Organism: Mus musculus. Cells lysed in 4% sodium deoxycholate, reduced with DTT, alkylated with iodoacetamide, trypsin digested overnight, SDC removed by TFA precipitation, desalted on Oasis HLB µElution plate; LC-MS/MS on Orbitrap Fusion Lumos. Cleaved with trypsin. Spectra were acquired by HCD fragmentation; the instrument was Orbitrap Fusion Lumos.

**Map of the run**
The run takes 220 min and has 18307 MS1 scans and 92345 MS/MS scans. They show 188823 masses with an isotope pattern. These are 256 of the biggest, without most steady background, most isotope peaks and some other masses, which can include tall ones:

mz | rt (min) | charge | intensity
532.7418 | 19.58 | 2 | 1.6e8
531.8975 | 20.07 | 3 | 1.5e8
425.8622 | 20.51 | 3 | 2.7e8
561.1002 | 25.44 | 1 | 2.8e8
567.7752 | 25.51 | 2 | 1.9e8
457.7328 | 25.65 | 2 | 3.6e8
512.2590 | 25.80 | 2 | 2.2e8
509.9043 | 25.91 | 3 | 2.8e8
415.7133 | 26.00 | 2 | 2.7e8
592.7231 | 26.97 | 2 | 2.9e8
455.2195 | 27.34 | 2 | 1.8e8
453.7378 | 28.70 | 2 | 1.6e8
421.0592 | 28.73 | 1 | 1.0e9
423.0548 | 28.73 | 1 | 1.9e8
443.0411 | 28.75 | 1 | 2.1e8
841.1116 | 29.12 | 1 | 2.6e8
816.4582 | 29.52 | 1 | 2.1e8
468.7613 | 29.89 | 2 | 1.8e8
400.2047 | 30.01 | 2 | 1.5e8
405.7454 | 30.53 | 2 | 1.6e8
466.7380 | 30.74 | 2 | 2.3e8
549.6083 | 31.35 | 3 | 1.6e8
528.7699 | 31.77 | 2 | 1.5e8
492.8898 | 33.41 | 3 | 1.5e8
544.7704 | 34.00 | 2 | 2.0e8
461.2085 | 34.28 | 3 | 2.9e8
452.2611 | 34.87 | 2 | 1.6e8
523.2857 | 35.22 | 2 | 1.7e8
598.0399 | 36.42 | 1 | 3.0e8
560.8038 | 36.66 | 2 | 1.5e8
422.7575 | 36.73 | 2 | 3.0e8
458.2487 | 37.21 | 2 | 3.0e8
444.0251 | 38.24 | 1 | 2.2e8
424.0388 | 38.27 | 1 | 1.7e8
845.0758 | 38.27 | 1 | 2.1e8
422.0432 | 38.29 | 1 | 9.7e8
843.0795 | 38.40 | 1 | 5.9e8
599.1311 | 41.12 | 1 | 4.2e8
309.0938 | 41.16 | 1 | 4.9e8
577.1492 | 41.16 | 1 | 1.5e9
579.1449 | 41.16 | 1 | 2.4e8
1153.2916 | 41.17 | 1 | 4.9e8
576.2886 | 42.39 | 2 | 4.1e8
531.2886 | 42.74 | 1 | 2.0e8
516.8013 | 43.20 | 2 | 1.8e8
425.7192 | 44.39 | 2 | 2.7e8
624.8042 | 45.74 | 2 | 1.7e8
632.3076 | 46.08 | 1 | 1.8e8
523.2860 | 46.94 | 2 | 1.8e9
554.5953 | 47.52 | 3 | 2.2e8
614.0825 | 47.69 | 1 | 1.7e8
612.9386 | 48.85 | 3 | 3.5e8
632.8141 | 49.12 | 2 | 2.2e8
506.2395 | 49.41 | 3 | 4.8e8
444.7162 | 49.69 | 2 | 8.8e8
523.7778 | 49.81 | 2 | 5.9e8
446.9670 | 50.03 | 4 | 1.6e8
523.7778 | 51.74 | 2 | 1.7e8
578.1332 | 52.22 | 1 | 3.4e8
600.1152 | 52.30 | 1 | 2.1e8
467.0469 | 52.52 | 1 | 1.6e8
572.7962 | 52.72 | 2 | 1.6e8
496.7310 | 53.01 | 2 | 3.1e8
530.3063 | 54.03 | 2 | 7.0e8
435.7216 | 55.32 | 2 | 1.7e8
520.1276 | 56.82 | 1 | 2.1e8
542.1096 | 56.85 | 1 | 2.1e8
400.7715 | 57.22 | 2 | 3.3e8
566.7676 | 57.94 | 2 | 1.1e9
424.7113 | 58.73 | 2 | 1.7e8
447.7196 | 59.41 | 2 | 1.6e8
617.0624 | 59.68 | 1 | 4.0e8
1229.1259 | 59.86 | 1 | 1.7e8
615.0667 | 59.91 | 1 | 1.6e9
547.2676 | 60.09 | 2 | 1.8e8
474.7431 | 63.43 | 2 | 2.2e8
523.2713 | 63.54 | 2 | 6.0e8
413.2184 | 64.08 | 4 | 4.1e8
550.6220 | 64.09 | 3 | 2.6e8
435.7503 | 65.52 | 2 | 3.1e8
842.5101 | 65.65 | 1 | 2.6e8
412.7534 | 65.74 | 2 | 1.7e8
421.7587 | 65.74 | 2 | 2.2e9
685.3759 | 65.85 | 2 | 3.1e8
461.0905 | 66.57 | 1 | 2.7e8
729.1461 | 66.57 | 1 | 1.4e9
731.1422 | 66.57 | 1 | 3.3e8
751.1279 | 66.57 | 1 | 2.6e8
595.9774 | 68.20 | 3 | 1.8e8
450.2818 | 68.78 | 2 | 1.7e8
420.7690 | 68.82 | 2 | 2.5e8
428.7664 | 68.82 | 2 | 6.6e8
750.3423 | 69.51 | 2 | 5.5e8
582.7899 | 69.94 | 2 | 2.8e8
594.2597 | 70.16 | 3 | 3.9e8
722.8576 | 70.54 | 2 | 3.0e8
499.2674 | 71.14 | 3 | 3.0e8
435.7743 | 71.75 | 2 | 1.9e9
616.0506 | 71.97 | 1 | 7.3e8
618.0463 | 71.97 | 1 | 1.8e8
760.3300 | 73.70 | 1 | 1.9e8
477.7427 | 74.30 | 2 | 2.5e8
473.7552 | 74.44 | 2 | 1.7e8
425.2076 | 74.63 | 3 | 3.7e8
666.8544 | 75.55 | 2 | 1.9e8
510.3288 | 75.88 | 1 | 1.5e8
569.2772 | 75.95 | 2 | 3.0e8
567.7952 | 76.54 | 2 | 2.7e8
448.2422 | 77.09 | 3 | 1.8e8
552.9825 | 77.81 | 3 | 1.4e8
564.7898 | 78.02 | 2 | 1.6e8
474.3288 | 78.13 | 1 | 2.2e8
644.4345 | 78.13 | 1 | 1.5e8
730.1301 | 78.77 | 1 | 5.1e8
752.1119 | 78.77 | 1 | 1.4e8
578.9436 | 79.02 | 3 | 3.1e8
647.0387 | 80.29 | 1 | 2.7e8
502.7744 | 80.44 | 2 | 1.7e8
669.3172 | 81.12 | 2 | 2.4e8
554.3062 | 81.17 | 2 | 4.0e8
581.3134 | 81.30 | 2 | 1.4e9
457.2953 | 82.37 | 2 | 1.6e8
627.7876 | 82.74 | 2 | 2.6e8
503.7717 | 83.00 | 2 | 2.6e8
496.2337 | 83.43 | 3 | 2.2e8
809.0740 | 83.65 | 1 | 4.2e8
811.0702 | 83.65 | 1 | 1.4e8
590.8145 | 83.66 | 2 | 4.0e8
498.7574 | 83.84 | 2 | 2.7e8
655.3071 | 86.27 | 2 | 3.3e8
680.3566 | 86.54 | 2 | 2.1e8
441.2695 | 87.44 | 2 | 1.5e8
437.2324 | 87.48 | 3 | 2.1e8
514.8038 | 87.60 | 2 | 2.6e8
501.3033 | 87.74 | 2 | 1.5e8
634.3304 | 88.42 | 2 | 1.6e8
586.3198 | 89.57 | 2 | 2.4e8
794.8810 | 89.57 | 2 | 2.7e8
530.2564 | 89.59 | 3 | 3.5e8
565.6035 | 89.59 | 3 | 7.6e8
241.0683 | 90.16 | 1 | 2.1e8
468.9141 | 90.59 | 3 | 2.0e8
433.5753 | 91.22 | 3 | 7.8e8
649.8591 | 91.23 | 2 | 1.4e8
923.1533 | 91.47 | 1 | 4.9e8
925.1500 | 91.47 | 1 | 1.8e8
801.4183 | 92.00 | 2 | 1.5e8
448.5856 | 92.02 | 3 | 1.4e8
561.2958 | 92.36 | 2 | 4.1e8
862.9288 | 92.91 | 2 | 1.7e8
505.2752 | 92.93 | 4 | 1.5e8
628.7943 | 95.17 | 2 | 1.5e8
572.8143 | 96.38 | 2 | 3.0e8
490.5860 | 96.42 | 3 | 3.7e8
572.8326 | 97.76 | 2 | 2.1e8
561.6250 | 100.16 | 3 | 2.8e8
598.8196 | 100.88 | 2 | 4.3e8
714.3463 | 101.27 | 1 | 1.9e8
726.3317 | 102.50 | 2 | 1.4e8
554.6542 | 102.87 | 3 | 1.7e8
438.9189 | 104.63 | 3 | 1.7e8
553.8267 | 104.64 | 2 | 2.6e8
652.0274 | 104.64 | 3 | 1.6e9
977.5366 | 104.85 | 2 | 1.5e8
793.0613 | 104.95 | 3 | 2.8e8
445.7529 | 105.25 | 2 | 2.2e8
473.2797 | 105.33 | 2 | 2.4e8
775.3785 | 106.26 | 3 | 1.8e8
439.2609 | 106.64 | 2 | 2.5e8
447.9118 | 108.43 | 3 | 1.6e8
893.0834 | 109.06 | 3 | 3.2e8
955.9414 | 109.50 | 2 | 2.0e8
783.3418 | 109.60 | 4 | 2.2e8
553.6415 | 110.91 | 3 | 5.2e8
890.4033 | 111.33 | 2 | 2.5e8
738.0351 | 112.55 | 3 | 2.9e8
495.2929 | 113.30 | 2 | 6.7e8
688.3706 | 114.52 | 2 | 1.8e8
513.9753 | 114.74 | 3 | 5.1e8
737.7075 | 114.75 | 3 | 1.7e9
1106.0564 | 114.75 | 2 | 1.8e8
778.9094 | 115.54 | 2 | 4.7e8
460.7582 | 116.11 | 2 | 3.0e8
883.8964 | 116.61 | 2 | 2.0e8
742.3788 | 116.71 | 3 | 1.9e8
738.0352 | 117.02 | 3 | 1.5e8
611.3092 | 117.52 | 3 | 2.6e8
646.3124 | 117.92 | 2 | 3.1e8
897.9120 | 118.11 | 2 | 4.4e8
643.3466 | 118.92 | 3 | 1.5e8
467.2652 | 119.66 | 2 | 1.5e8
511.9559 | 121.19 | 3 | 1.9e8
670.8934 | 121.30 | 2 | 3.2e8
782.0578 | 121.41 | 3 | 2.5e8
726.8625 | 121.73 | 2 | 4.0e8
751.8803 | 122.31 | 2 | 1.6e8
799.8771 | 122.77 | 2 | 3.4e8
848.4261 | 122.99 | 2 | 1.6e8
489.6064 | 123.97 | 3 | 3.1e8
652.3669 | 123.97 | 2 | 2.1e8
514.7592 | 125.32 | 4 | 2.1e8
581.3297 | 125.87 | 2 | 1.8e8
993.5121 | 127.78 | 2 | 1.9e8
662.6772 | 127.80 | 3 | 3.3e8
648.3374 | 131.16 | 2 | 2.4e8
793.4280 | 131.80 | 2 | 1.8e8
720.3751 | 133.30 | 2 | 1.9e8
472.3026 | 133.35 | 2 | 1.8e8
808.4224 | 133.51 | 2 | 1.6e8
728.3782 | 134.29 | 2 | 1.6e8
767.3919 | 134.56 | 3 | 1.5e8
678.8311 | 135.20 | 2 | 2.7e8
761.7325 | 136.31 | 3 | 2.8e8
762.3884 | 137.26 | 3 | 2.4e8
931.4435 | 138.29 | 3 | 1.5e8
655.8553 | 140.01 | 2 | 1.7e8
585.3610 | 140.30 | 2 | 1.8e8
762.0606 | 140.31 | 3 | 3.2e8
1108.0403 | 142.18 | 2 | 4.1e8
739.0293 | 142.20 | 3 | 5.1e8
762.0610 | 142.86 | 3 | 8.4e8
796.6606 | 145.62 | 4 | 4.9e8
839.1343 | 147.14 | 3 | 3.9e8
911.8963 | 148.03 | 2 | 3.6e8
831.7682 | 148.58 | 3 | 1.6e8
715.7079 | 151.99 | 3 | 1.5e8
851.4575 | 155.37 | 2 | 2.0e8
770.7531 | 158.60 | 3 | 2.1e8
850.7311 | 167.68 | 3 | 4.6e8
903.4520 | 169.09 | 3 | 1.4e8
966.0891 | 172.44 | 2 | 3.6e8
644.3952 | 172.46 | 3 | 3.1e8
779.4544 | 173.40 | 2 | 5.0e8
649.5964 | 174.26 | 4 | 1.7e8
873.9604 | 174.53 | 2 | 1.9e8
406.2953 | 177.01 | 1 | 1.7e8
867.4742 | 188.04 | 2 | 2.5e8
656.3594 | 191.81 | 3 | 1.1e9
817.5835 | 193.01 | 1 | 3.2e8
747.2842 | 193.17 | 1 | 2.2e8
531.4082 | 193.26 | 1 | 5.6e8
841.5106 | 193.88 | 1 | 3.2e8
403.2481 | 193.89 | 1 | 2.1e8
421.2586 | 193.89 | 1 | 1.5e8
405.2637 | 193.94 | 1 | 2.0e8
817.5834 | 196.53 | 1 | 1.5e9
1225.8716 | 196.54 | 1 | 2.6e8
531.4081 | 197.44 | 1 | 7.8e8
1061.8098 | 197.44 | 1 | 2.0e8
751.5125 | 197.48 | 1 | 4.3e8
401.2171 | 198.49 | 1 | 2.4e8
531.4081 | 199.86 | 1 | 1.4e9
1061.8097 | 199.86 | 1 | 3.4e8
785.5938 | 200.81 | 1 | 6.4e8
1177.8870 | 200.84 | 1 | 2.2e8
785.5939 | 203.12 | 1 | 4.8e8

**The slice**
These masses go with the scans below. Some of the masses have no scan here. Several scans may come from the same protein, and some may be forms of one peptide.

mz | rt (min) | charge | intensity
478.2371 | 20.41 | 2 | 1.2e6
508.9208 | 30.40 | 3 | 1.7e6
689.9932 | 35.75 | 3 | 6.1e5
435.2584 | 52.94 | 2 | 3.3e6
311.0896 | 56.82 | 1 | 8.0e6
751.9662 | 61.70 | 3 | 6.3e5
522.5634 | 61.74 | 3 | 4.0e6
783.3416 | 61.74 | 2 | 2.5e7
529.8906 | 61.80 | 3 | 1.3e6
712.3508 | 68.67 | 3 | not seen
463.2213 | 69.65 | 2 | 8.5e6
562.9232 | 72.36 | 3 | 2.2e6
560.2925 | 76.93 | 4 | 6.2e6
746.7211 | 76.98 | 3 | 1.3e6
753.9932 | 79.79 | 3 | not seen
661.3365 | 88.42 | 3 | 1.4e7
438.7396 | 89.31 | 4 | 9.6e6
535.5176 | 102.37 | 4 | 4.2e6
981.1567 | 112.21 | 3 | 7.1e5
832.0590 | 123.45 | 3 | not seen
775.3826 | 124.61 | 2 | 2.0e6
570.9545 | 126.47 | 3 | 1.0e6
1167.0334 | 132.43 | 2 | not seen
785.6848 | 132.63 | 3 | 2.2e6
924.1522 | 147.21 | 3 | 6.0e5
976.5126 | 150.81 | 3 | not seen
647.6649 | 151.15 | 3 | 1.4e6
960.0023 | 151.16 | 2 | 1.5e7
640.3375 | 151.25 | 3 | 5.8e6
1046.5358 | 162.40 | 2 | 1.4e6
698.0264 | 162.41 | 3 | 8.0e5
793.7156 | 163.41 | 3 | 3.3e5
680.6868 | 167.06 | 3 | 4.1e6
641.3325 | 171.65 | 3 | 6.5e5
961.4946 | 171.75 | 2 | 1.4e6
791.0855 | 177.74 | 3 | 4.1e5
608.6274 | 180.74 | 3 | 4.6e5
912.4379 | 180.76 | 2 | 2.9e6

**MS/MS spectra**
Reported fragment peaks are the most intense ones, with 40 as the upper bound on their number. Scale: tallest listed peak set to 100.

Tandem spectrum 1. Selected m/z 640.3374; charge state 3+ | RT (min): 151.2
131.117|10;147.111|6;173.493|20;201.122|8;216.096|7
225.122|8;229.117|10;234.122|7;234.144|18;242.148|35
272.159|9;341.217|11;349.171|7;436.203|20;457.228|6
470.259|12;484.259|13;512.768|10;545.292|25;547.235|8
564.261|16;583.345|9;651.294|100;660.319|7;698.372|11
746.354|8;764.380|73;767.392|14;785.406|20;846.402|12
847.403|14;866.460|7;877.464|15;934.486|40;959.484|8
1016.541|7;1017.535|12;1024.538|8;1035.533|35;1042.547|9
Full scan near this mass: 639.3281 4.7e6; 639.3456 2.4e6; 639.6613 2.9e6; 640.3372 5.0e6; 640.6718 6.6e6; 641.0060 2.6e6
Match: LQVELDSVTGLLSQSDSK [99%]
Fragment assignments:
- y6+, 651.294
- y7+, 764.380
- y9+, 934.486
- b2+, 242.148
- y10+, 1035.533
- y4+, 436.203
- b7+, 785.406
- y2+, 234.144
- y5+, 564.261
- y8+, 877.464
- b7-H2O+, 767.392
- y10-H2O+, 1017.535
- b4+, 470.259
- b6+, 698.372
- b3+, 341.217
- internal-VE, 229.117
- internal-TGL, 272.159
- b5+, 583.345
- b10+, 1042.547
- y7-H2O+, 746.354
- y5-NH3+, 547.235
- b2-NH3+, 225.122
- b10-H2O+, 1024.538
- internal-VT, 201.122
- b8-H2O+, 866.460
- internal-SQ, 216.096
- y13-NH3++, 660.319
- y3+, 349.171
- y1+, 147.111
- internal-VELD, 457.228

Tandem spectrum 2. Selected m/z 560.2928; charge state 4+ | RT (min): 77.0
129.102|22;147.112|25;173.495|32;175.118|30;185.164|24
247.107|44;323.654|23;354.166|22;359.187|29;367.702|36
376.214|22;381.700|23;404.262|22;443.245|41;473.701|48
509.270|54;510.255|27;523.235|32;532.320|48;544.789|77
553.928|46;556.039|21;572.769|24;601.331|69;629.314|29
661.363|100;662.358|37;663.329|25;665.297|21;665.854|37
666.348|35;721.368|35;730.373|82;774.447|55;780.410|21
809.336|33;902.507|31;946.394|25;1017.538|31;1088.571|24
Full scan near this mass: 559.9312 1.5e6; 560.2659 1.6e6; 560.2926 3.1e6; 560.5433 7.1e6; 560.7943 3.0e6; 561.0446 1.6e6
Match: QKHSQAVEELADQLEQTKR [99%]
Fragment assignments:
- y5+, 661.363
- y12++, 730.373
- y9++, 544.789
- y10++, 601.331
- y6+, 774.447
- y8++, 509.270
- y4+, 532.320
- y7-NH3++, 443.245
- y11++, 665.854
- y12-H2O++, 721.368
- y7+, 902.507
- y8+, 1017.538
- y1+, 175.118
- y9+, 1088.571
- b7-NH3++, 381.700
- b3-H2O+, 376.214
- y3+, 404.262
- p-NH3++++, 556.039

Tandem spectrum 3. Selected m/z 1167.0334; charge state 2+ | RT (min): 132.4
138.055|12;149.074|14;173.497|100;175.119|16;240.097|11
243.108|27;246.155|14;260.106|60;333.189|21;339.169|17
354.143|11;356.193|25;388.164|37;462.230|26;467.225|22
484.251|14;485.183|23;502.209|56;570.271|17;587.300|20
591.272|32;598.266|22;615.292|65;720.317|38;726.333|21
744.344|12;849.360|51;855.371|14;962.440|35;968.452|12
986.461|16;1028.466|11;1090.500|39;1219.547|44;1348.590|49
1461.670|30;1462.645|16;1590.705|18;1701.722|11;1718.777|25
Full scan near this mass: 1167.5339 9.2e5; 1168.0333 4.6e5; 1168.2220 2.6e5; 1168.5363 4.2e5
Match: MQQNIQELEEQLEEEESAR [99%]
Fragment assignments:
- b5+, 615.292
- b2+, 260.106
- b4+, 502.209
- y7+, 849.360
- y11+, 1348.590
- y10+, 1219.547
- y9+, 1090.500
- y6+, 720.317
- b3+, 388.164
- y8+, 962.440
- y5+, 591.272
- y12+, 1461.670
- internal-QN, 243.108
- y4+, 462.230
- y14+, 1718.777
- internal-QNI, 356.193
- b4-NH3+, 485.183
- b5-NH3+, 598.266
- b6-NH3+, 726.333
- y3+, 333.189
- a5+, 587.300
- y13+, 1590.705
- y1+, 175.119
- y2+, 246.155
- internal-QQNI, 484.251
- b7-NH3+, 855.371
- b8-NH3+, 968.452
- y17-H2O++, 1028.466
- y14-NH3+, 1701.722

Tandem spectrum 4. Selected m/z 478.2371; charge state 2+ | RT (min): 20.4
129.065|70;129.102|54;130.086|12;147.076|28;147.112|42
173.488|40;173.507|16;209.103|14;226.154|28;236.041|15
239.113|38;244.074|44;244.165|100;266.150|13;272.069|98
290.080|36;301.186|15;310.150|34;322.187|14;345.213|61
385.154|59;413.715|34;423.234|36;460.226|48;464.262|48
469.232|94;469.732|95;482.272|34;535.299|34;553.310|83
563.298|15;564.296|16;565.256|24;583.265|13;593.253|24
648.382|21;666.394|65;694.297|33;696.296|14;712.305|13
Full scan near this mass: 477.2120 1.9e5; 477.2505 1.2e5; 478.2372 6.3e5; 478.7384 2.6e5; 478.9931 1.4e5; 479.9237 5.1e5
Match: EC(cam)LAHTPK [99%]
Fragment assignments:
- y2+, 244.165
- b2-H2O+, 272.069
- p-H2O++ isotope, 469.732
- p-H2O++, 469.232
- y5+, 553.310
- y6+, 666.394
- y3+, 345.213
- b3-H2O+, 385.154
- y1-H2O+, 129.102
- y4-H2O+, 464.262
- y1+, 147.112
- internal-HT, 239.113
- internal-LAHT, 423.234
- b2+, 290.080
- y5-H2O+, 535.299
- y4+, 482.272
- y7++, 413.715
- internal-AHT, 310.150
- b6-H2O+, 694.297
- y2-H2O+, 226.154
- b5-H2O+, 593.253
- y6-H2O+, 648.382
- internal-LAH, 322.187
- internal-AH, 209.103
- b6+, 712.305
- y1-NH3+, 130.086

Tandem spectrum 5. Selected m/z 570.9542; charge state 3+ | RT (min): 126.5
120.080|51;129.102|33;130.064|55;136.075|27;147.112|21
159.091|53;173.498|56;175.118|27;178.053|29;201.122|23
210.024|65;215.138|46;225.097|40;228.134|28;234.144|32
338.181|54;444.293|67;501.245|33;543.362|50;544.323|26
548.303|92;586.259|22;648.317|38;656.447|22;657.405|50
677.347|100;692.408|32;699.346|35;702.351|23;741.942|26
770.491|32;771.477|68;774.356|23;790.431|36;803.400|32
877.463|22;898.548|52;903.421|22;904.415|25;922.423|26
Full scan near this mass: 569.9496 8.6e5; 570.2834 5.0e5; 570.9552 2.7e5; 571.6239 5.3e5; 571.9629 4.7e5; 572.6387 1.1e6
Match: SHIYFWSLEGGSLSK [99%]
Fragment assignments:
- y7+, 677.347
- y6+, 548.303
- b3+, 338.181
- immonium W, 159.091
- immonium F, 120.080
- b2+, 225.097
- b5+, 648.317
- y8+, 790.431
- y1-H2O+, 129.102
- b4+, 501.245
- y2+, 234.144
- y14-H2O++, 803.400
- immonium Y, 136.075
- internal-SL, 201.122
- b7-H2O+, 903.421
- y9+, 877.463
- y1+, 147.112

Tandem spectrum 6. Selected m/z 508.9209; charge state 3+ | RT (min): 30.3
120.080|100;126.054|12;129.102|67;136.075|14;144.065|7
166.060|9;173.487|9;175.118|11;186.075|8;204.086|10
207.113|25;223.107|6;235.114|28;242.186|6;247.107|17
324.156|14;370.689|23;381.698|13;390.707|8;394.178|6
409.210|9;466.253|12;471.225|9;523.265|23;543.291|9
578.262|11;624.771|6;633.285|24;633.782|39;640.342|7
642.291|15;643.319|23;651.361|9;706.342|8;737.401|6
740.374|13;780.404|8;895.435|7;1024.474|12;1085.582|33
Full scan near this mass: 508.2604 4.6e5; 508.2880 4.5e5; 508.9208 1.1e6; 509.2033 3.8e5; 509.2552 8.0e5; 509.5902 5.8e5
Match: LKQMEDEKNSFR [99%]
Fragment assignments:
- immonium F, 120.080
- y10-NH3++, 633.782
- y10-H2O++, 633.285
- y4+, 523.265
- y10++, 642.291
- y6-H2O++, 381.698
- y8+, 1024.474
- y1+, 175.118
- y9++, 578.262
- y5+, 651.361
- y11+++, 471.225
- y6++, 390.707
- y11++, 706.342
- y6+, 780.404
- y7+, 895.435
- b2+, 242.186

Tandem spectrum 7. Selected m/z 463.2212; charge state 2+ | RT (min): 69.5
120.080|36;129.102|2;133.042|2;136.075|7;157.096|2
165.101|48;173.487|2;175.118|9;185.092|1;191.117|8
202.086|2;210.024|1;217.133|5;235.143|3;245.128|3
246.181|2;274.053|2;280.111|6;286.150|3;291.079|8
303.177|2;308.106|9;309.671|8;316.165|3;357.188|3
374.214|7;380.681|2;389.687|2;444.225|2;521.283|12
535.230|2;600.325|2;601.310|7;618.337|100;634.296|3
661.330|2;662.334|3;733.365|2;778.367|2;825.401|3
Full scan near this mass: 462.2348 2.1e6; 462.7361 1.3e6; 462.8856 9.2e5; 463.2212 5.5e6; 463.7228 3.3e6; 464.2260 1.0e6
Match: FC(cam)PFAQR [99%]
Fragment assignments:
- y5+, 618.337
- immonium F, 120.080
- y4+, 521.283
- y1+, 175.118
- b2+, 308.106
- y5++, 309.671
- y3+, 374.214
- y5-NH3+, 601.310
- a2+, 280.111
- internal-PF-CO, 217.133
- internal-PF, 245.128
- y3-NH3+, 357.188
- internal-PFA, 316.165
- y2-NH3+, 286.150
- internal-PFAQ, 444.225
- y6++, 389.687
- immonium C(cam), 133.042
- y6+, 778.367
- y2+, 303.177

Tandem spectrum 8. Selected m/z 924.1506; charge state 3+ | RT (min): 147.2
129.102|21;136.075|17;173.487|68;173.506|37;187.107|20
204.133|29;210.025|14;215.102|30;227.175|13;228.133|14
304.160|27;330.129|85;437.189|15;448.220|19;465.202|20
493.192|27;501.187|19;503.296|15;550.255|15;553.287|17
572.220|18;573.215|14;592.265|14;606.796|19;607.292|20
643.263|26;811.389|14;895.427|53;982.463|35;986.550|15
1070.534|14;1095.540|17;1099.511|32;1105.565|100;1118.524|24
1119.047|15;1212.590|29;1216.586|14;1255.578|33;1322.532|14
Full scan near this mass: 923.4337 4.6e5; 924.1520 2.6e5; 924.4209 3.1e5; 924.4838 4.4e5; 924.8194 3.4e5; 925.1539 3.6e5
Match: KLNNDENVDGLLVQLPLPEHIDER [60%]
Fragment assignments:
- y9+, 1105.565
- y7+, 895.427
- b10+, 1099.511
- b11+, 1212.590
- y2+, 304.160
- b11++ isotope, 607.292
- y7++, 448.220
- b11++, 606.796
- y9++, 553.287
- b10++, 550.255

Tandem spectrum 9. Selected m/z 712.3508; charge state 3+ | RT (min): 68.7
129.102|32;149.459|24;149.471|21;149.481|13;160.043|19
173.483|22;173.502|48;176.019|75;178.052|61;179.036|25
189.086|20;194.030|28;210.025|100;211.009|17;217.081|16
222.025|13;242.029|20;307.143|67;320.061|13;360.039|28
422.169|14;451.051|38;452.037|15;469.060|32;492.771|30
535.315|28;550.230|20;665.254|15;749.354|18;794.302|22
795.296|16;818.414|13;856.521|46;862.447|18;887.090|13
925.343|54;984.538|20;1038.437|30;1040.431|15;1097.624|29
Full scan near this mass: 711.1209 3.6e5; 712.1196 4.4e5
Match: LKKLEEDQIIMEDQN(deam)C(cam)K [98%]
Fragment assignments:
- y2+, 307.143
- y7+, 925.343
- y1-H2O+, 129.102
- b8++, 492.771
- y8+, 1038.437
- b9+, 1097.624
- y6+, 794.302
- b8+, 984.538
- y4+, 550.230
- y5+, 665.254
- y3+, 422.169

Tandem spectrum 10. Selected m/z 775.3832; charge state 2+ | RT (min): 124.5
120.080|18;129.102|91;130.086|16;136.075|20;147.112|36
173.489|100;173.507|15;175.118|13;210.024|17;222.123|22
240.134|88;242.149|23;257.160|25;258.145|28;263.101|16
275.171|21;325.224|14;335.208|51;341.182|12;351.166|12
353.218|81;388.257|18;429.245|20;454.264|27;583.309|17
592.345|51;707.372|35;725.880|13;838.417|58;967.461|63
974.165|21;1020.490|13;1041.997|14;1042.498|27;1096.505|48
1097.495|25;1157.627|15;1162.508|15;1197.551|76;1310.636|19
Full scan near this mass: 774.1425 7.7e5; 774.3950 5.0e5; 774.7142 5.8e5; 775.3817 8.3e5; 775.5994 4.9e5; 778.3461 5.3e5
Match: (pyro)-QKITEEMDGFLQK [99%]
Fragment assignments:
- y1-H2O+, 129.102
- b2+, 240.134
- b3+, 353.218
- y10+, 1197.551
- y8+, 967.461
- y7+, 838.417
- y5+, 592.345
- b3-H2O+, 335.208
- y9+, 1096.505
- y1+, 147.112
- y6+, 707.372
- y2-NH3+, 258.145
- b4+, 454.264
- y2-H2O+, 257.160
- internal-LQ, 242.149
- b2-H2O+, 222.123
- y2+, 275.171
- y11+, 1310.636
- immonium F, 120.080
- y3+, 388.257
- b5+, 583.309
- y1-NH3+, 130.086
- b10+, 1162.508
- a3+, 325.224

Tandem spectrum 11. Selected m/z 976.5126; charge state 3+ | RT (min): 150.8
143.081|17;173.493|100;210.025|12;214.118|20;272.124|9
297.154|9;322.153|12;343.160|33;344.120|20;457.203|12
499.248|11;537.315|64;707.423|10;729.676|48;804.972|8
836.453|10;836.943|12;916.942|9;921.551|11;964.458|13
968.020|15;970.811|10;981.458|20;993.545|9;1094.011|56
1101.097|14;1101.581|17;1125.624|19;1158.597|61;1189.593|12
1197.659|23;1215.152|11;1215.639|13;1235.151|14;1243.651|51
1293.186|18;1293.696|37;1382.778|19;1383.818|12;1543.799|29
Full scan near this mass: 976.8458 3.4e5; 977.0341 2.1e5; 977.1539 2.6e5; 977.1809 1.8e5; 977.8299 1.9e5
Match: AAAEVGIN(deam)SETIVKPASVSEEELLNSIR [50%]
Fragment assignments:
- y21++, 1158.597
- y23++, 1243.651
- y24++ isotope, 1293.696
- b4+, 343.160
- y14+, 1543.799
- b3+, 214.118
- y24++, 1293.186
- b2+, 143.081
- y23-NH3++, 1235.151
- y20++, 1101.097
- y10+, 1189.593
- b6+, 499.248
- y22++, 1215.152
- y15++, 836.453
- internal-AAE, 272.124

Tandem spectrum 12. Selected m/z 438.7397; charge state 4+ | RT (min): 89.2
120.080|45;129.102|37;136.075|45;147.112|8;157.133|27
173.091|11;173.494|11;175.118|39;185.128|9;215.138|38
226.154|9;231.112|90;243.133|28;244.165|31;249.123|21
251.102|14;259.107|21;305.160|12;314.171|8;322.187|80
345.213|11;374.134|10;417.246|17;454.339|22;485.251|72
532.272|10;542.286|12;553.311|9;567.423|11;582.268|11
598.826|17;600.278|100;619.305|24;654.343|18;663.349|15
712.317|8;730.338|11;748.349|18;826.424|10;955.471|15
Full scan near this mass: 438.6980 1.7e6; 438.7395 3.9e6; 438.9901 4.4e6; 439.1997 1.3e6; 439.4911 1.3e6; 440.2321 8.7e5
Against scan 4, the neutral mass is about 796.47 Da heavier. Shared peaks include that scan's y1+, y2+, y3+ and y5+.
Match: LEALELKEC(cam)LAHTPK [99%]
Fragment assignments:
- internal-LAH, 322.187
- a2+, 215.138
- y1-H2O+, 129.102
- y2+, 244.165
- b2+, 243.133
- y11-H2O++, 654.343
- y10++, 598.826
- y8+, 955.471
- y11++, 663.349
- y9++, 542.286
- y3+, 345.213
- y7+, 826.424
- y2-H2O+, 226.154
- y5+, 553.311
- b3+, 314.171
- y1+, 147.112

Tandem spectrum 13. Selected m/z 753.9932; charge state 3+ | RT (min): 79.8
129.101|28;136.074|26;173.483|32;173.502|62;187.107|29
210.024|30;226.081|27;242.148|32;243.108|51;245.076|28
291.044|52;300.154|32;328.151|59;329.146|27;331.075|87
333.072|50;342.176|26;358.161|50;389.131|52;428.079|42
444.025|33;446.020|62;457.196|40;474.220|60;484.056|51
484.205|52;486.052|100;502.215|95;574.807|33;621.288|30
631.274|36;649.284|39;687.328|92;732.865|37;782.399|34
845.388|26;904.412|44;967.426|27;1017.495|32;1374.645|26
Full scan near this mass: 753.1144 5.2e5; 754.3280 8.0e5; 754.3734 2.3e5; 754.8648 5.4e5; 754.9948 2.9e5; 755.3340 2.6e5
Match: (ac)-ADVEDGEEPC(cam)VLSSHSGSAGSK [60%]
Fragment assignments:
- y14++, 687.328
- b3+, 328.151
- y10+, 904.412
- b4+, 457.196
- y11+, 1017.495
- a3+, 300.154
- y1-H2O+, 129.101

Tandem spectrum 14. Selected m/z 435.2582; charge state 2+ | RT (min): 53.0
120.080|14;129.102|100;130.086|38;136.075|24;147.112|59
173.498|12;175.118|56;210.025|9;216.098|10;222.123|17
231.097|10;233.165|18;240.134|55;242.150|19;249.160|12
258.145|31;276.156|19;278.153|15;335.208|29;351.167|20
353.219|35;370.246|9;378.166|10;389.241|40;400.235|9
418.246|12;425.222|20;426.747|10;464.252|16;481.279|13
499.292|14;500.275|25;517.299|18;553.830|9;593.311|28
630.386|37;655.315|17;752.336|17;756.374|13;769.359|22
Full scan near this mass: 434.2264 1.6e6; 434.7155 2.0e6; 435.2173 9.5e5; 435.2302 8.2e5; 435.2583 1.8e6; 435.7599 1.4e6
Match: (pyro)-QKLQLEK [99%]
Fragment assignments:
- y1-H2O+, 129.102
- y1+, 147.112
- b2+, 240.134
- y3+, 389.241
- y1-NH3+, 130.086
- y5+, 630.386
- b3+, 353.219
- y2-H2O+, 258.145
- b3-H2O+, 335.208
- y4-NH3+, 500.275
- y2+, 276.156
- internal-LQ, 242.150
- y4+, 517.299
- b2-H2O+, 222.123
- b4-NH3+, 464.252
- y4-H2O+, 499.292
- b4+, 481.279
- p-NH3++, 426.747
- internal-KLQ, 370.246

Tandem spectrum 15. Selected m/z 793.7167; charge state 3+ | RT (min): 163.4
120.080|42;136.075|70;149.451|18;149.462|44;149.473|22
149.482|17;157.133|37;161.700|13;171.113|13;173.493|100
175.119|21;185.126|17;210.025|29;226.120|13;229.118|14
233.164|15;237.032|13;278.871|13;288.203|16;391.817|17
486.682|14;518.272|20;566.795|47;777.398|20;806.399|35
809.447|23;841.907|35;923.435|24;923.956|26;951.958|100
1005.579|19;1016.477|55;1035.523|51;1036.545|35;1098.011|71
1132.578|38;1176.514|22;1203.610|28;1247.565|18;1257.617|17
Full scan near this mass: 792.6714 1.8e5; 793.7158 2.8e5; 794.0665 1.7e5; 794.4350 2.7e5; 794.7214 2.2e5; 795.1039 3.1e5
Match: ALYEGYAAVTDAPPEC(cam)FLTLR + a sodium ion in place of a proton (+21.982 Da) (site open) [90%]
Fragment assignments:
- y17++, 951.958
- y19++, 1098.011
- immonium Y, 136.075
- y18++, 1016.477
- y8+, 1035.523
- y9++, 566.795
- immonium F, 120.080
- y9+, 1132.578
- a2+, 157.133
- y15++, 841.907
- y14++, 806.399
- y10+, 1203.610
- y16++, 923.435
- y6+, 809.447
- b11+, 1176.514
- y1+, 175.119
- y8++, 518.272
- b12+, 1247.565
- b2+, 185.126
- y2+, 288.203
- internal-AV, 171.113

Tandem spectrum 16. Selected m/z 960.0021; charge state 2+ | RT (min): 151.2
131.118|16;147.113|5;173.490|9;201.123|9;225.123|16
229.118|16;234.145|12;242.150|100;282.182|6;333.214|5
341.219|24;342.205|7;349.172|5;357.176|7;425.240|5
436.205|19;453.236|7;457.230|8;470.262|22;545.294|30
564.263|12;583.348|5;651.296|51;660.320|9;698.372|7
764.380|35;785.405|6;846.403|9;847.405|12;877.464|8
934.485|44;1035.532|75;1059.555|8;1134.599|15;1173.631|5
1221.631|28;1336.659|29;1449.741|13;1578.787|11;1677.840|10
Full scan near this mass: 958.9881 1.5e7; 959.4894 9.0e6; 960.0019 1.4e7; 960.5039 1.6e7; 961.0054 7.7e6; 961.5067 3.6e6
The same neutral mass as scan 1, in a different charge state and at about the same time. Recurring here: that scan's y3+, y4+, y5+, y6+, y7+, y8+, y9+ and y10+.
Match: LQVELDSVTGLLSQSDSK [99%]
Fragment assignments:
- b2+, 242.150
- y10+, 1035.532
- y6+, 651.296
- y9+, 934.485
- y7+, 764.380
- y13+, 1336.659
- y12+, 1221.631
- b3+, 341.219
- b4+, 470.262
- y4+, 436.205
- b2-NH3+, 225.123
- internal-VE, 229.118
- y11+, 1134.599
- y14+, 1449.741
- y2+, 234.145
- y5+, 564.263
- y15+, 1578.787
- internal-VT, 201.123
- y13-NH3++, 660.320
- internal-VELD, 457.230
- y8+, 877.464
- internal-VEL, 342.205
- b4-NH3+, 453.236
- internal-QVE, 357.176
- b6+, 698.372
- b7+, 785.405
- y3+, 349.172
- b5+, 583.348
- y1+, 147.113

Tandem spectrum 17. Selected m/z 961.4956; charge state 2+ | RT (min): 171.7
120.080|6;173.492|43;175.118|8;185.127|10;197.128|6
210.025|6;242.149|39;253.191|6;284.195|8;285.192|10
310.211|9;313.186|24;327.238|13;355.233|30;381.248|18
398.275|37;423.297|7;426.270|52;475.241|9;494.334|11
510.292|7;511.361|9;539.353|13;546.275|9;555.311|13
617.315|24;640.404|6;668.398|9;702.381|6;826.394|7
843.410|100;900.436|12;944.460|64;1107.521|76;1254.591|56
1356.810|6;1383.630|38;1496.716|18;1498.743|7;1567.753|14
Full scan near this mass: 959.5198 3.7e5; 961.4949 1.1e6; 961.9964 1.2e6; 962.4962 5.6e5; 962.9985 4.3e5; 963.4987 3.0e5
Match: AGLLALEFYTPEAANWR [99%]
Fragment assignments:
- y7+, 843.410
- y9+, 1107.521
- y8+, 944.460
- y10+, 1254.591
- b5+, 426.270
- b3+, 242.149
- y11+, 1383.630
- a5+, 398.275
- b4+, 355.233
- y5+, 617.315
- y12+, 1496.716
- y13+, 1567.753
- b6+, 539.353
- a4+, 327.238
- internal-LA, 185.127
- b7+, 668.398
- y4+, 546.275
- a6+, 511.361
- y3+, 475.241
- internal-GLL, 284.195
- y1+, 175.118
- immonium F, 120.080
- a7+, 640.404

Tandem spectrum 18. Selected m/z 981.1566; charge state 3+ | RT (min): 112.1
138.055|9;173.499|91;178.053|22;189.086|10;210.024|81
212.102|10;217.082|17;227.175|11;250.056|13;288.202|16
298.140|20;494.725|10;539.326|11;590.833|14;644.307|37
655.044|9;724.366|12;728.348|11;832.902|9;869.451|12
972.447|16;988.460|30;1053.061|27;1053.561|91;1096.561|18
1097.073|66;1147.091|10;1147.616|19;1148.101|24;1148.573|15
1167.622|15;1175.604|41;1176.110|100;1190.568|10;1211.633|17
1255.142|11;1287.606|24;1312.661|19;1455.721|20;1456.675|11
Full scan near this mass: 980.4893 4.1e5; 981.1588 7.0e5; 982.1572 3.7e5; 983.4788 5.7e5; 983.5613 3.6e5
Match: LLTPNPGYGTQVGTSPAPTTPTEEEDLR [90%]
Fragment assignments:
- y11++, 644.307
- y8+, 988.460
- y11+, 1287.606
- y13+, 1455.721
- y2+, 288.202
- y13++, 728.348
- b2+, 227.175
- b5+, 539.326
- y8++, 494.725
- y10+, 1190.568

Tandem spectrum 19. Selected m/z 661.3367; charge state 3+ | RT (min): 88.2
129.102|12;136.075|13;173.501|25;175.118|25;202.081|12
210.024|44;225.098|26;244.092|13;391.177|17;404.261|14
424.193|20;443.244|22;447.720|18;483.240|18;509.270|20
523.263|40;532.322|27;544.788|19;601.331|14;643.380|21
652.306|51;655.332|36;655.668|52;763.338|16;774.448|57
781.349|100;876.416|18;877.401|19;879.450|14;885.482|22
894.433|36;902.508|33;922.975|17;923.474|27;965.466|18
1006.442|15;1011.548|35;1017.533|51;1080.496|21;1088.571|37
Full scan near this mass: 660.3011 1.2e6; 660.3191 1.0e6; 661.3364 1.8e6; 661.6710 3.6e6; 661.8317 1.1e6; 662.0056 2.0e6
Compared with scan 2, this peptide measures about 256.15 Da lighter. The peaks in common include that scan's y4+, y6+, y7+, y8+, y8++, y9+, y9++ and y10++.
Match: HSQAVEELADQLEQTKR [99%]
Fragment assignments:
- b7+, 781.349
- y6+, 774.448
- p-H2O+++ isotope, 655.668
- b6+, 652.306
- y8+, 1017.533
- b5+, 523.263
- y9+, 1088.571
- b8+, 894.433
- p-H2O+++, 655.332
- y7+, 902.508
- y16++ isotope, 923.474
- y4+, 532.322
- b2+, 225.098
- y1+, 175.118
- y7-NH3+, 885.482
- y7-NH3++, 443.244
- b10+, 1080.496
- b4+, 424.193
- y8++, 509.270
- b8-NH3+, 877.401
- y9++, 544.788
- b9+, 965.466
- b8-H2O+, 876.416
- b9++, 483.240
- b8++, 447.720
- y16++, 922.975
- b7++, 391.177
- b7-H2O+, 763.338
- y10++, 601.331
- y3+, 404.261
- y15++, 879.450
- internal-DQ, 244.092

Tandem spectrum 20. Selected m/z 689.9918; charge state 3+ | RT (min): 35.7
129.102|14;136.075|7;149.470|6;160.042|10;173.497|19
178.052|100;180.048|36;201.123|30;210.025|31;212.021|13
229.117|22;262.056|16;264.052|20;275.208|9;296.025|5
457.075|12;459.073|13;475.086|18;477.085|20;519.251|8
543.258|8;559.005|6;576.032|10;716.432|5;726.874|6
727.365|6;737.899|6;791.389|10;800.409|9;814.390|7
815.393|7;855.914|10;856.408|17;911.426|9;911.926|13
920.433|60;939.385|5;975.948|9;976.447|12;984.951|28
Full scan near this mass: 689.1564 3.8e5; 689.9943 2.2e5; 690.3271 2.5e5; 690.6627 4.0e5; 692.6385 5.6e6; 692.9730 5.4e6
Match: VEEEEERC(cam)QYLQAEKK [90%]
Fragment assignments:
- y14++, 920.433
- a2+, 201.123
- y15++, 984.951
- b2+, 229.117
- y1-H2O+, 129.102
- y14-NH3++, 911.926
- y15-NH3++, 976.447
- y12++, 791.389
- y13++, 855.914
- y2+, 275.208
- y14-H2O++, 911.426
- y15-H2O++, 975.948
- immonium Y, 136.075
- y11++, 726.874
- y6+, 716.432

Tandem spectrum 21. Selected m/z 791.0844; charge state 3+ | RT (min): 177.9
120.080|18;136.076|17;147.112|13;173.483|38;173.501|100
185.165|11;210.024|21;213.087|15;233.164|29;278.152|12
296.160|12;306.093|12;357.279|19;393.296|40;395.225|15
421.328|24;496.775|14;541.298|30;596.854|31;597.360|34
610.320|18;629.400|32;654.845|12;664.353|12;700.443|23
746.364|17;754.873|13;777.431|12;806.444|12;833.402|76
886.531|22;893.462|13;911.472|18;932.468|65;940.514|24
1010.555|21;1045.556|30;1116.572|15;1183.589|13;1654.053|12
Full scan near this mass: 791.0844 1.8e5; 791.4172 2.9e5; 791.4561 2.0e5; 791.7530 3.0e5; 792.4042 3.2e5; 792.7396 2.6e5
Match: (pyro)-QAIVDKVSSVASSALVSSLHMMK [99%]
Fragment assignments:
- y7+, 833.402
- y8+, 932.468
- b11++, 541.298
- y9+, 1045.556
- b10+, 1010.555
- b9+, 911.472
- y6+, 746.364
- b4+, 395.225
- y10+, 1116.572
- b10-H2O++, 496.775
- y1+, 147.112
- b9-H2O+, 893.462
- b8-H2O+, 806.444
- y2+, 278.152
- b3+, 296.160
- b14-H2O++, 654.845

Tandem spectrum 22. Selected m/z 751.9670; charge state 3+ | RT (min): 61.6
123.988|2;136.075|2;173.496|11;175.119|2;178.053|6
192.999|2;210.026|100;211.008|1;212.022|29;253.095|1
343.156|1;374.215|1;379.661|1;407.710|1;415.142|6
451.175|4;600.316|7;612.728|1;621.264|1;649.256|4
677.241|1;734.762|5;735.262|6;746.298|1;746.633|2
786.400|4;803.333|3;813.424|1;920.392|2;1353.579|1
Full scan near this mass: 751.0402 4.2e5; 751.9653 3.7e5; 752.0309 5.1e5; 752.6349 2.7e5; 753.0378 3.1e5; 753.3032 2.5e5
Match: C(pyrocam)RDPHHDYC(cam)EDWPEAQR [70%]
Fragment assignments:
- y5+, 600.316
- b3+, 415.142
- b11++ isotope, 735.262
- b11++, 734.762
- b5+, 649.256
- b7++, 451.175
- y6+, 786.400
- y12++, 803.333
- immonium Y, 136.075
- y14++, 920.392
- p-NH3+++ isotope, 746.633
- y1+, 175.119
- b10++, 677.241
- a5+, 621.264
- b9++, 612.728
- y3+, 374.215
- y10+, 1353.579
- p-NH3+++, 746.298

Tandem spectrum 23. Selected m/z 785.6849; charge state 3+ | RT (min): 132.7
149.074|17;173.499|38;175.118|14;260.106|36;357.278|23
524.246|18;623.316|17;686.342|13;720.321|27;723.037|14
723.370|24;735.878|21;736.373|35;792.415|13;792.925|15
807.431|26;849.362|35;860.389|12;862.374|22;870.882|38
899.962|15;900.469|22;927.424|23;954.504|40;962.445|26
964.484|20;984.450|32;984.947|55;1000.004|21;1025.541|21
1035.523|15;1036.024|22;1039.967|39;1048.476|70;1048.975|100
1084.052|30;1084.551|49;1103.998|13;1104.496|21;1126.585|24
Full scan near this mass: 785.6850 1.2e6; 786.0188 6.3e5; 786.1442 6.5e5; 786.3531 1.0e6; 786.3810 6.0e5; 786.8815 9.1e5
Match: MQQNIQELEEQLEEEESAR and a sodium ion in place of a proton (+21.982 Da), position not fixed by the fragments [40%]
Fragment assignments:
- y17++ isotope, 1048.975
- y17++, 1048.476
- y16++ isotope, 984.947
- y17-NH3++, 1039.967
- y14++, 870.882
- b2+, 260.106
- y7+, 849.362
- y16++, 984.450
- y6+, 720.321
- y8+, 962.445
- y15++, 927.424
- y14-NH3++, 862.374
- y18-NH3++ isotope, 1104.496
- y1+, 175.118
- y18-NH3++, 1103.998

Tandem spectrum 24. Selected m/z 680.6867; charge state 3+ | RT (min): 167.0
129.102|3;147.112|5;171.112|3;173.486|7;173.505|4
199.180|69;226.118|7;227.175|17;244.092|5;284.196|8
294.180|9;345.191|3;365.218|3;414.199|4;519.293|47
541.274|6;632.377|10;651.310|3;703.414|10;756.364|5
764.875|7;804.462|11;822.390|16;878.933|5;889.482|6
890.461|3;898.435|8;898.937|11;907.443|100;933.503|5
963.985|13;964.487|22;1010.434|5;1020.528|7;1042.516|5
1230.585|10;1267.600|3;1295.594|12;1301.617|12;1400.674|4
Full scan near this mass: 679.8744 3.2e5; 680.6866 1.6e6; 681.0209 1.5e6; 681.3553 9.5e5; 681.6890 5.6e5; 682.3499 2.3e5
Match: not identified

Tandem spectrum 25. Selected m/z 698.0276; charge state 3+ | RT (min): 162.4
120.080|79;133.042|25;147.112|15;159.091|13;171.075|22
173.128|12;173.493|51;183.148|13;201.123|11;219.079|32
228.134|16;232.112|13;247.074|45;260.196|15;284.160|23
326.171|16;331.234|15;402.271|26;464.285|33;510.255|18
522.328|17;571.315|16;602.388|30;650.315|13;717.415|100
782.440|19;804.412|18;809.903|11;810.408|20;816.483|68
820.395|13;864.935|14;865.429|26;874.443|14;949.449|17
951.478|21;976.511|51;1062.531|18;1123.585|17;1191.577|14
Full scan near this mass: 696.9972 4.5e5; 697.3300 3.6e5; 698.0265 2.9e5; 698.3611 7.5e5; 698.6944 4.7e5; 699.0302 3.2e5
Match: LSTPSPLDGTFC(cam)VDSIAALK [99%]
Fragment assignments:
- y7+, 717.415
- immonium F, 120.080
- y8+, 816.483
- y9+, 976.511
- y6+, 602.388
- y4+, 402.271
- immonium C(cam), 133.042
- b3-H2O+, 284.160
- b10-H2O+, 951.478
- internal-PSPLD, 510.255
- y10+, 1123.585
- internal-PLD, 326.171
- y3+, 331.234
- y2+, 260.196
- y1+, 147.112
- a2+, 173.128
- b2+, 201.123

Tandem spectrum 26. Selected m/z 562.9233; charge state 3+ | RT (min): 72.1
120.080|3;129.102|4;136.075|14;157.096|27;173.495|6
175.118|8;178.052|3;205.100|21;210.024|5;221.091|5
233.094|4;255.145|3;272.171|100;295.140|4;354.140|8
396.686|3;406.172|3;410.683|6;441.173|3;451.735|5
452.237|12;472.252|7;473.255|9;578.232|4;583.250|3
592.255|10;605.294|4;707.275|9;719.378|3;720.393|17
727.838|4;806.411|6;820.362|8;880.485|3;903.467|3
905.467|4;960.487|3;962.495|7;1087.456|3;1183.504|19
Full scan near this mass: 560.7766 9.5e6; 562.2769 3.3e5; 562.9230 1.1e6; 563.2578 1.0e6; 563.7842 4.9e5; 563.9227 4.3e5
Match: TMPGGNDHEIFTDPR [60%]
Fragment assignments:
- y2+, 272.171
- a2+, 205.100
- y1+, 175.118
- b2+, 233.094
- internal-PGGNDH, 578.232
- y13++, 727.838
- internal-PGGND, 441.173
- immonium F, 120.080
- y2-NH3+, 255.145

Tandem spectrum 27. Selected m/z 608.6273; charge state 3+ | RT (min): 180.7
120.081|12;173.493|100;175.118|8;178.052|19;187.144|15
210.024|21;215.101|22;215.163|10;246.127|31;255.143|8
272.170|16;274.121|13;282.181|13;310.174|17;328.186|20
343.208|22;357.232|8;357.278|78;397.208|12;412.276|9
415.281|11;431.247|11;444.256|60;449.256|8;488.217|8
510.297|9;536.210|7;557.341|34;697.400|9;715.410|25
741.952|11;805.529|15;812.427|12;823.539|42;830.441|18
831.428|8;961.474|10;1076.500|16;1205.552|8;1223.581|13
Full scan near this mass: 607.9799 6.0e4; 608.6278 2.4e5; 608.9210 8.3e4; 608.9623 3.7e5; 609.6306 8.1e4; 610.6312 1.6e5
Match: (ac)-ATLC(cam)LFDMDGTLTAPR [99%]
Fragment assignments:
- y4+, 444.256
- y5+, 557.341
- internal-LC(cam)-CO, 246.127
- y7+, 715.410
- b2+, 215.101
- y3+, 343.208
- b3+, 328.186
- y8+, 830.441
- b3-H2O+, 310.174
- y10+, 1076.500
- y2+, 272.170
- internal-LC(cam), 274.121
- y11+, 1223.581
- y8-H2O+, 812.427
- immonium F, 120.081
- y9+, 961.474
- y7-H2O+, 697.400
- y1+, 175.118
- b4+, 488.217
- y2-NH3+, 255.143
- y11-H2O+, 1205.552

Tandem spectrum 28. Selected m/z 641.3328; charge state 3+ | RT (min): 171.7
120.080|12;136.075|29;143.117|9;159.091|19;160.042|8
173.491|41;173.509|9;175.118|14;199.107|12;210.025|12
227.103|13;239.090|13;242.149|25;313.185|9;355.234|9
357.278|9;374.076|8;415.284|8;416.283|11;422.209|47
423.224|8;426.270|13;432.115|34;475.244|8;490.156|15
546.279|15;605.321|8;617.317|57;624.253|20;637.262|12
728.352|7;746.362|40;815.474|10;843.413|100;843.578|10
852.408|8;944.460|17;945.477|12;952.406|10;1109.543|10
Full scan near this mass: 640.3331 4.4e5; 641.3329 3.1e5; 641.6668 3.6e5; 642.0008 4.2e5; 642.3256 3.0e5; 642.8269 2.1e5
The same neutral mass as scan 17, in a different charge state and at about the same time. Recurring here: scan 17's b4+, b5+, y1+, y3+, y4+, y5+, y7+ and y8+.
Match: AGLLALEFYTPEAANWR [99%]
Fragment assignments:
- y7+, 843.413
- y5+, 617.317
- y7++, 422.209
- y6+, 746.362
- immonium Y, 136.075
- b3+, 242.149
- immonium W, 159.091
- y8+, 944.460
- y4+, 546.279
- y1+, 175.118
- internal-PE, 227.103
- b5+, 426.270
- immonium F, 120.080
- internal-TP, 199.107
- b8+, 815.474
- b4+, 355.234
- y3+, 475.244
- y6-H2O+, 728.352

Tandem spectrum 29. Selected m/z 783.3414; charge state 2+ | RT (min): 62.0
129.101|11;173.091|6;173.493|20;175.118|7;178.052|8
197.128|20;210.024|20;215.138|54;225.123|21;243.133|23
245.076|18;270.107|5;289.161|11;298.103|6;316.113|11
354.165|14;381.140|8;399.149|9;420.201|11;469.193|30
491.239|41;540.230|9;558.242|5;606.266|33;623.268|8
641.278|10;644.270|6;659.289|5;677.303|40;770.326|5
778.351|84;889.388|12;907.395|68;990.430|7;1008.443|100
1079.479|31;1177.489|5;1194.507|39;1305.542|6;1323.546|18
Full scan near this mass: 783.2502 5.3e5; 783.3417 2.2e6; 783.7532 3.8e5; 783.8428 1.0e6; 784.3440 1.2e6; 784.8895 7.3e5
Match: ELEDATETADAMNR [99%]
Fragment assignments:
- y9+, 1008.443
- y7+, 778.351
- y8+, 907.395
- a2+, 215.138
- y4+, 491.239
- y6+, 677.303
- y11+, 1194.507
- y5+, 606.266
- y10+, 1079.479
- b4-H2O+, 469.193
- b2+, 243.133
- b2-H2O+, 225.123
- internal-ED, 245.076
- y12+, 1323.546
- b3-H2O+, 354.165
- b8+, 889.388
- y3+, 420.201
- y2+, 289.161
- internal-EDA, 316.113
- b6-H2O+, 641.278
- b5-H2O+, 540.230
- y1+, 175.118
- y9-H2O+, 990.430
- internal-EDA-H2O, 298.103
- internal-AT, 173.091
- y12-H2O+, 1305.542
- b5+, 558.242
- b7-H2O+, 770.326
- b6+, 659.289
- y11-NH3+, 1177.489

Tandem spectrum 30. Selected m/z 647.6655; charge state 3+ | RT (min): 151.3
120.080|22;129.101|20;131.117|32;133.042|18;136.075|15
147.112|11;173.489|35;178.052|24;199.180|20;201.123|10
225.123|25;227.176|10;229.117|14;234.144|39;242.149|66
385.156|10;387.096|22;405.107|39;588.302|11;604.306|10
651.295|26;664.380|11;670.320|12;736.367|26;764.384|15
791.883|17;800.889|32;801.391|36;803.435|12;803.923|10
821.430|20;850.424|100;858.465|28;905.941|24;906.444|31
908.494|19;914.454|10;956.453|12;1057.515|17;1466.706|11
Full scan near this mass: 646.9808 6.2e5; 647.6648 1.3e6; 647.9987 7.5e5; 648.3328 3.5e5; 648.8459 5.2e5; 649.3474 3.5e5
Compared with scan 1, the neutral mass is about 21.98 Da heavier. Shared peaks include that scan's b2+, y1+, y2+, y6+ and y7+.
Match: LQVELDSVTGLLSQSDSK + a sodium ion in place of a proton (+21.982 Da) (site open) [90%]
Fragment assignments:
- y16++, 850.424
- b2+, 242.149
- y2+, 234.144
- y15++ isotope, 801.391
- y15++, 800.889
- b8+, 906.444
- y14++, 736.367
- y6+, 651.295
- b2-NH3+, 225.123
- y17-NH3++, 905.941
- internal-LL-CO, 199.180
- y1-H2O+, 129.101
- y15-H2O++, 791.883
- y7+, 764.384
- internal-VE, 229.117
- y1+, 147.112
- y17++, 914.454
- internal-VT, 201.123
- internal-LL, 227.176

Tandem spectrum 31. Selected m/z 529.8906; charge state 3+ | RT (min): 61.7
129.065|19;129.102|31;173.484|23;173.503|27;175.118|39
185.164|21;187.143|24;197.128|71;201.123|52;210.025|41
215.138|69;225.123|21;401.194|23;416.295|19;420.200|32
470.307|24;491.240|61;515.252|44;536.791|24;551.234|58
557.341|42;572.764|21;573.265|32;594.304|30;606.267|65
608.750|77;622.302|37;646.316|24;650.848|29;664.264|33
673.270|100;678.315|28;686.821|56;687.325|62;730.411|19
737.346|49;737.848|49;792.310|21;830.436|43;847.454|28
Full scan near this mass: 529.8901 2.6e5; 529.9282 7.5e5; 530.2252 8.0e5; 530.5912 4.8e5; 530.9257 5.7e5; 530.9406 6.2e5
Against scan 29, the neutral mass is about 21.98 Da heavier. The peaks in common include that scan's y1+, y3+, y4+ and y5+.
Match: ELEDATETADAMNR + a sodium ion in place of a proton (+21.982 Da) (site open) [90%]
Fragment assignments:
- y12++, 673.270
- y11++, 608.750
- a2+, 215.138
- y5+, 606.267
- y4+, 491.240
- y10++, 551.234
- y1+, 175.118
- y12-H2O++, 664.264
- y3+, 420.200
- b2-H2O+, 225.123
- b7-H2O+, 792.310

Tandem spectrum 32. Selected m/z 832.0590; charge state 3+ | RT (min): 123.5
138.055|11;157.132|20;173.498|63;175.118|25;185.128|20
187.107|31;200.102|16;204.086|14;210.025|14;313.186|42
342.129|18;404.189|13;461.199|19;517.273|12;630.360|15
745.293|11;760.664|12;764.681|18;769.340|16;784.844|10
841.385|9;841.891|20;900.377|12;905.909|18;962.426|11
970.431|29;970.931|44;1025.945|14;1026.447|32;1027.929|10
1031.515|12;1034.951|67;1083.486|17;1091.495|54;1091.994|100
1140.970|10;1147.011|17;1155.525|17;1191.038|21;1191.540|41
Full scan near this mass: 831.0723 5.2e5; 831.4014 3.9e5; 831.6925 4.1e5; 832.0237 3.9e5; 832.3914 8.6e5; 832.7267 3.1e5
Match: IAQLEEELEEEQGNTELINDR with a sodium ion in place of a proton (+21.982 Da); the site is not settled [90%]
Fragment assignments:
- y18++ isotope, 1091.994
- y17++, 1034.951
- y18++, 1091.495
- y16++ isotope, 970.931
- b3+, 313.186
- y20++ isotope, 1191.540
- y17-NH3++, 1026.447
- y16++, 970.431
- y1+, 175.118
- y20++, 1191.038
- a2+, 157.132
- b2+, 185.128
- y15++, 905.909
- y19++, 1155.525
- y19-NH3++, 1147.011
- internal-AQ, 200.102
- y5+, 630.360
- y17-H2O++, 1025.945
- y3+, 404.189
- y4+, 517.273
- y9+, 1031.515
- y13++, 784.844
- y14++, 841.385

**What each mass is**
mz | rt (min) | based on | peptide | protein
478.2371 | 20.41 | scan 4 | EC(cam)LAHTPK | Gsto1
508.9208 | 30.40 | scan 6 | LKQMEDEKNSFR | Myh9
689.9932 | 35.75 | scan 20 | VEEEEERC(cam)QYLQAEKK | Myh9
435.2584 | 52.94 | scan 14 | (pyro)-QKLQLEK | Myh9 (or a close relative)
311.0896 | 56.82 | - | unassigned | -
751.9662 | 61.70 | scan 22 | C(pyrocam)RDPHHDYC(cam)EDWPEAQR (uncertain) | Emc8, if the peptide is right
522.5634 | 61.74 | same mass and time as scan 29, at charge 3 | ELEDATETADAMNR | Myh9
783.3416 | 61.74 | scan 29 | ELEDATETADAMNR | Myh9
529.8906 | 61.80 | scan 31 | ELEDATETADAMNR plus a sodium ion in place of a proton (+21.982 Da), site not determined | Myh9
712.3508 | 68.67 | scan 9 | LKKLEEDQIIMEDQN(deam)C(cam)K | Myh9
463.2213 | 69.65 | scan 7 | FC(cam)PFAQR | Gsto1
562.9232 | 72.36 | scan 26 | TMPGGNDHEIFTDPR (uncertain) | Pmm2, if the peptide is right
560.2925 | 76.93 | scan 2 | QKHSQAVEELADQLEQTKR | Myh9
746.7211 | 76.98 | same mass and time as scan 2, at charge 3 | QKHSQAVEELADQLEQTKR | Myh9
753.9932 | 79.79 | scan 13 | (ac)-ADVEDGEEPC(cam)VLSSHSGSAGSK (uncertain) | Rnf7, if the peptide is right
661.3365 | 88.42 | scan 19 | HSQAVEELADQLEQTKR | Myh9
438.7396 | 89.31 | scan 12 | LEALELKEC(cam)LAHTPK | Gsto1
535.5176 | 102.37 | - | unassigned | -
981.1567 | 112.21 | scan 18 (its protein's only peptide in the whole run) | LLTPNPGYGTQVGTSPAPTTPTEEEDLR | Mcoln1 (rests on one peptide)
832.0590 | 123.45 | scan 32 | IAQLEEELEEEQGNTELINDR plus a sodium ion in place of a proton (+21.982 Da), site not determined | Myh9
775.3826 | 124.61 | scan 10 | (pyro)-QKITEEMDGFLQK | Pmm2
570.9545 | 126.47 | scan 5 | SHIYFWSLEGGSLSK | Eml2
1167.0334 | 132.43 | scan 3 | MQQNIQELEEQLEEEESAR | Myh9
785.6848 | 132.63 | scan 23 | MQQNIQELEEQLEEEESAR plus a sodium ion in place of a proton (+21.982 Da), site not determined (only a guess) | Myh9, if the peptide is right
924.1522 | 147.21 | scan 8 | KLNNDENVDGLLVQLPLPEHIDER (uncertain) | Mthfd2, if the peptide is right
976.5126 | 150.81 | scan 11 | AAAEVGIN(deam)SETIVKPASVSEEELLNSIR (only a guess) | Mthfd2, if the peptide is right
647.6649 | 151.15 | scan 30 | LQVELDSVTGLLSQSDSK and a sodium ion in place of a proton (+21.982 Da), position not fixed by the fragments | Myh9
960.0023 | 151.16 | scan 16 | LQVELDSVTGLLSQSDSK | Myh9
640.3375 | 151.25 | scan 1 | LQVELDSVTGLLSQSDSK | Myh9
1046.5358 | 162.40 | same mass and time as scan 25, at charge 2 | LSTPSPLDGTFC(cam)VDSIAALK | Trex1
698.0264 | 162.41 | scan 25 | LSTPSPLDGTFC(cam)VDSIAALK | Trex1
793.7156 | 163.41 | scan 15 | ALYEGYAAVTDAPPEC(cam)FLTLR plus a sodium ion in place of a proton (+21.982 Da), site not determined | Dpp3
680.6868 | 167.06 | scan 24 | unassigned | -
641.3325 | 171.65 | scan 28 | AGLLALEFYTPEAANWR | Dpp3
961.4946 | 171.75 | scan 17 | AGLLALEFYTPEAANWR | Dpp3
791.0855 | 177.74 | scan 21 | (pyro)-QAIVDKVSSVASSALVSSLHMMK | Copg2
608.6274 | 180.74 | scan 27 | (ac)-ATLC(cam)LFDMDGTLTAPR | Pmm2
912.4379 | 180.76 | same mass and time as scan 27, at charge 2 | (ac)-ATLC(cam)LFDMDGTLTAPR | Pmm2

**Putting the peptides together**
- Scans 1, 2, 3, 6, 9, 14, 16, 19, 20, 29, 30, 31 and 32: 10 peptides of Myosin-9 (Myh9, Q8VDD5). These scans cover residues 924-939, 941-966, 973-989, 1192-1210, 1278-1295, 1331-1342, 1731-1751 and 1899-1912 of its 1960 residues. 1 of the peptides could also come from a close relative. Scan 23 may belong here too.
- Scans 4, 7 and 12: 3 peptides of Glutathione S-transferase omega-1 (Gsto1, O09131). These scans cover residues 31-37 and 183-197 of its 240 residues.
- Scans 10 and 27: 2 peptides of Phosphomannomutase 2 (Pmm2, Q9Z2M7). These scans cover residues 2-30 of its 242 residues. Scan 26 may belong here too.
- Scans 15, 17 and 28: 2 peptides of Dipeptidyl peptidase 3 (Dpp3, Q99KK7). These scans cover residues 549-565 and 639-659 of its 738 residues.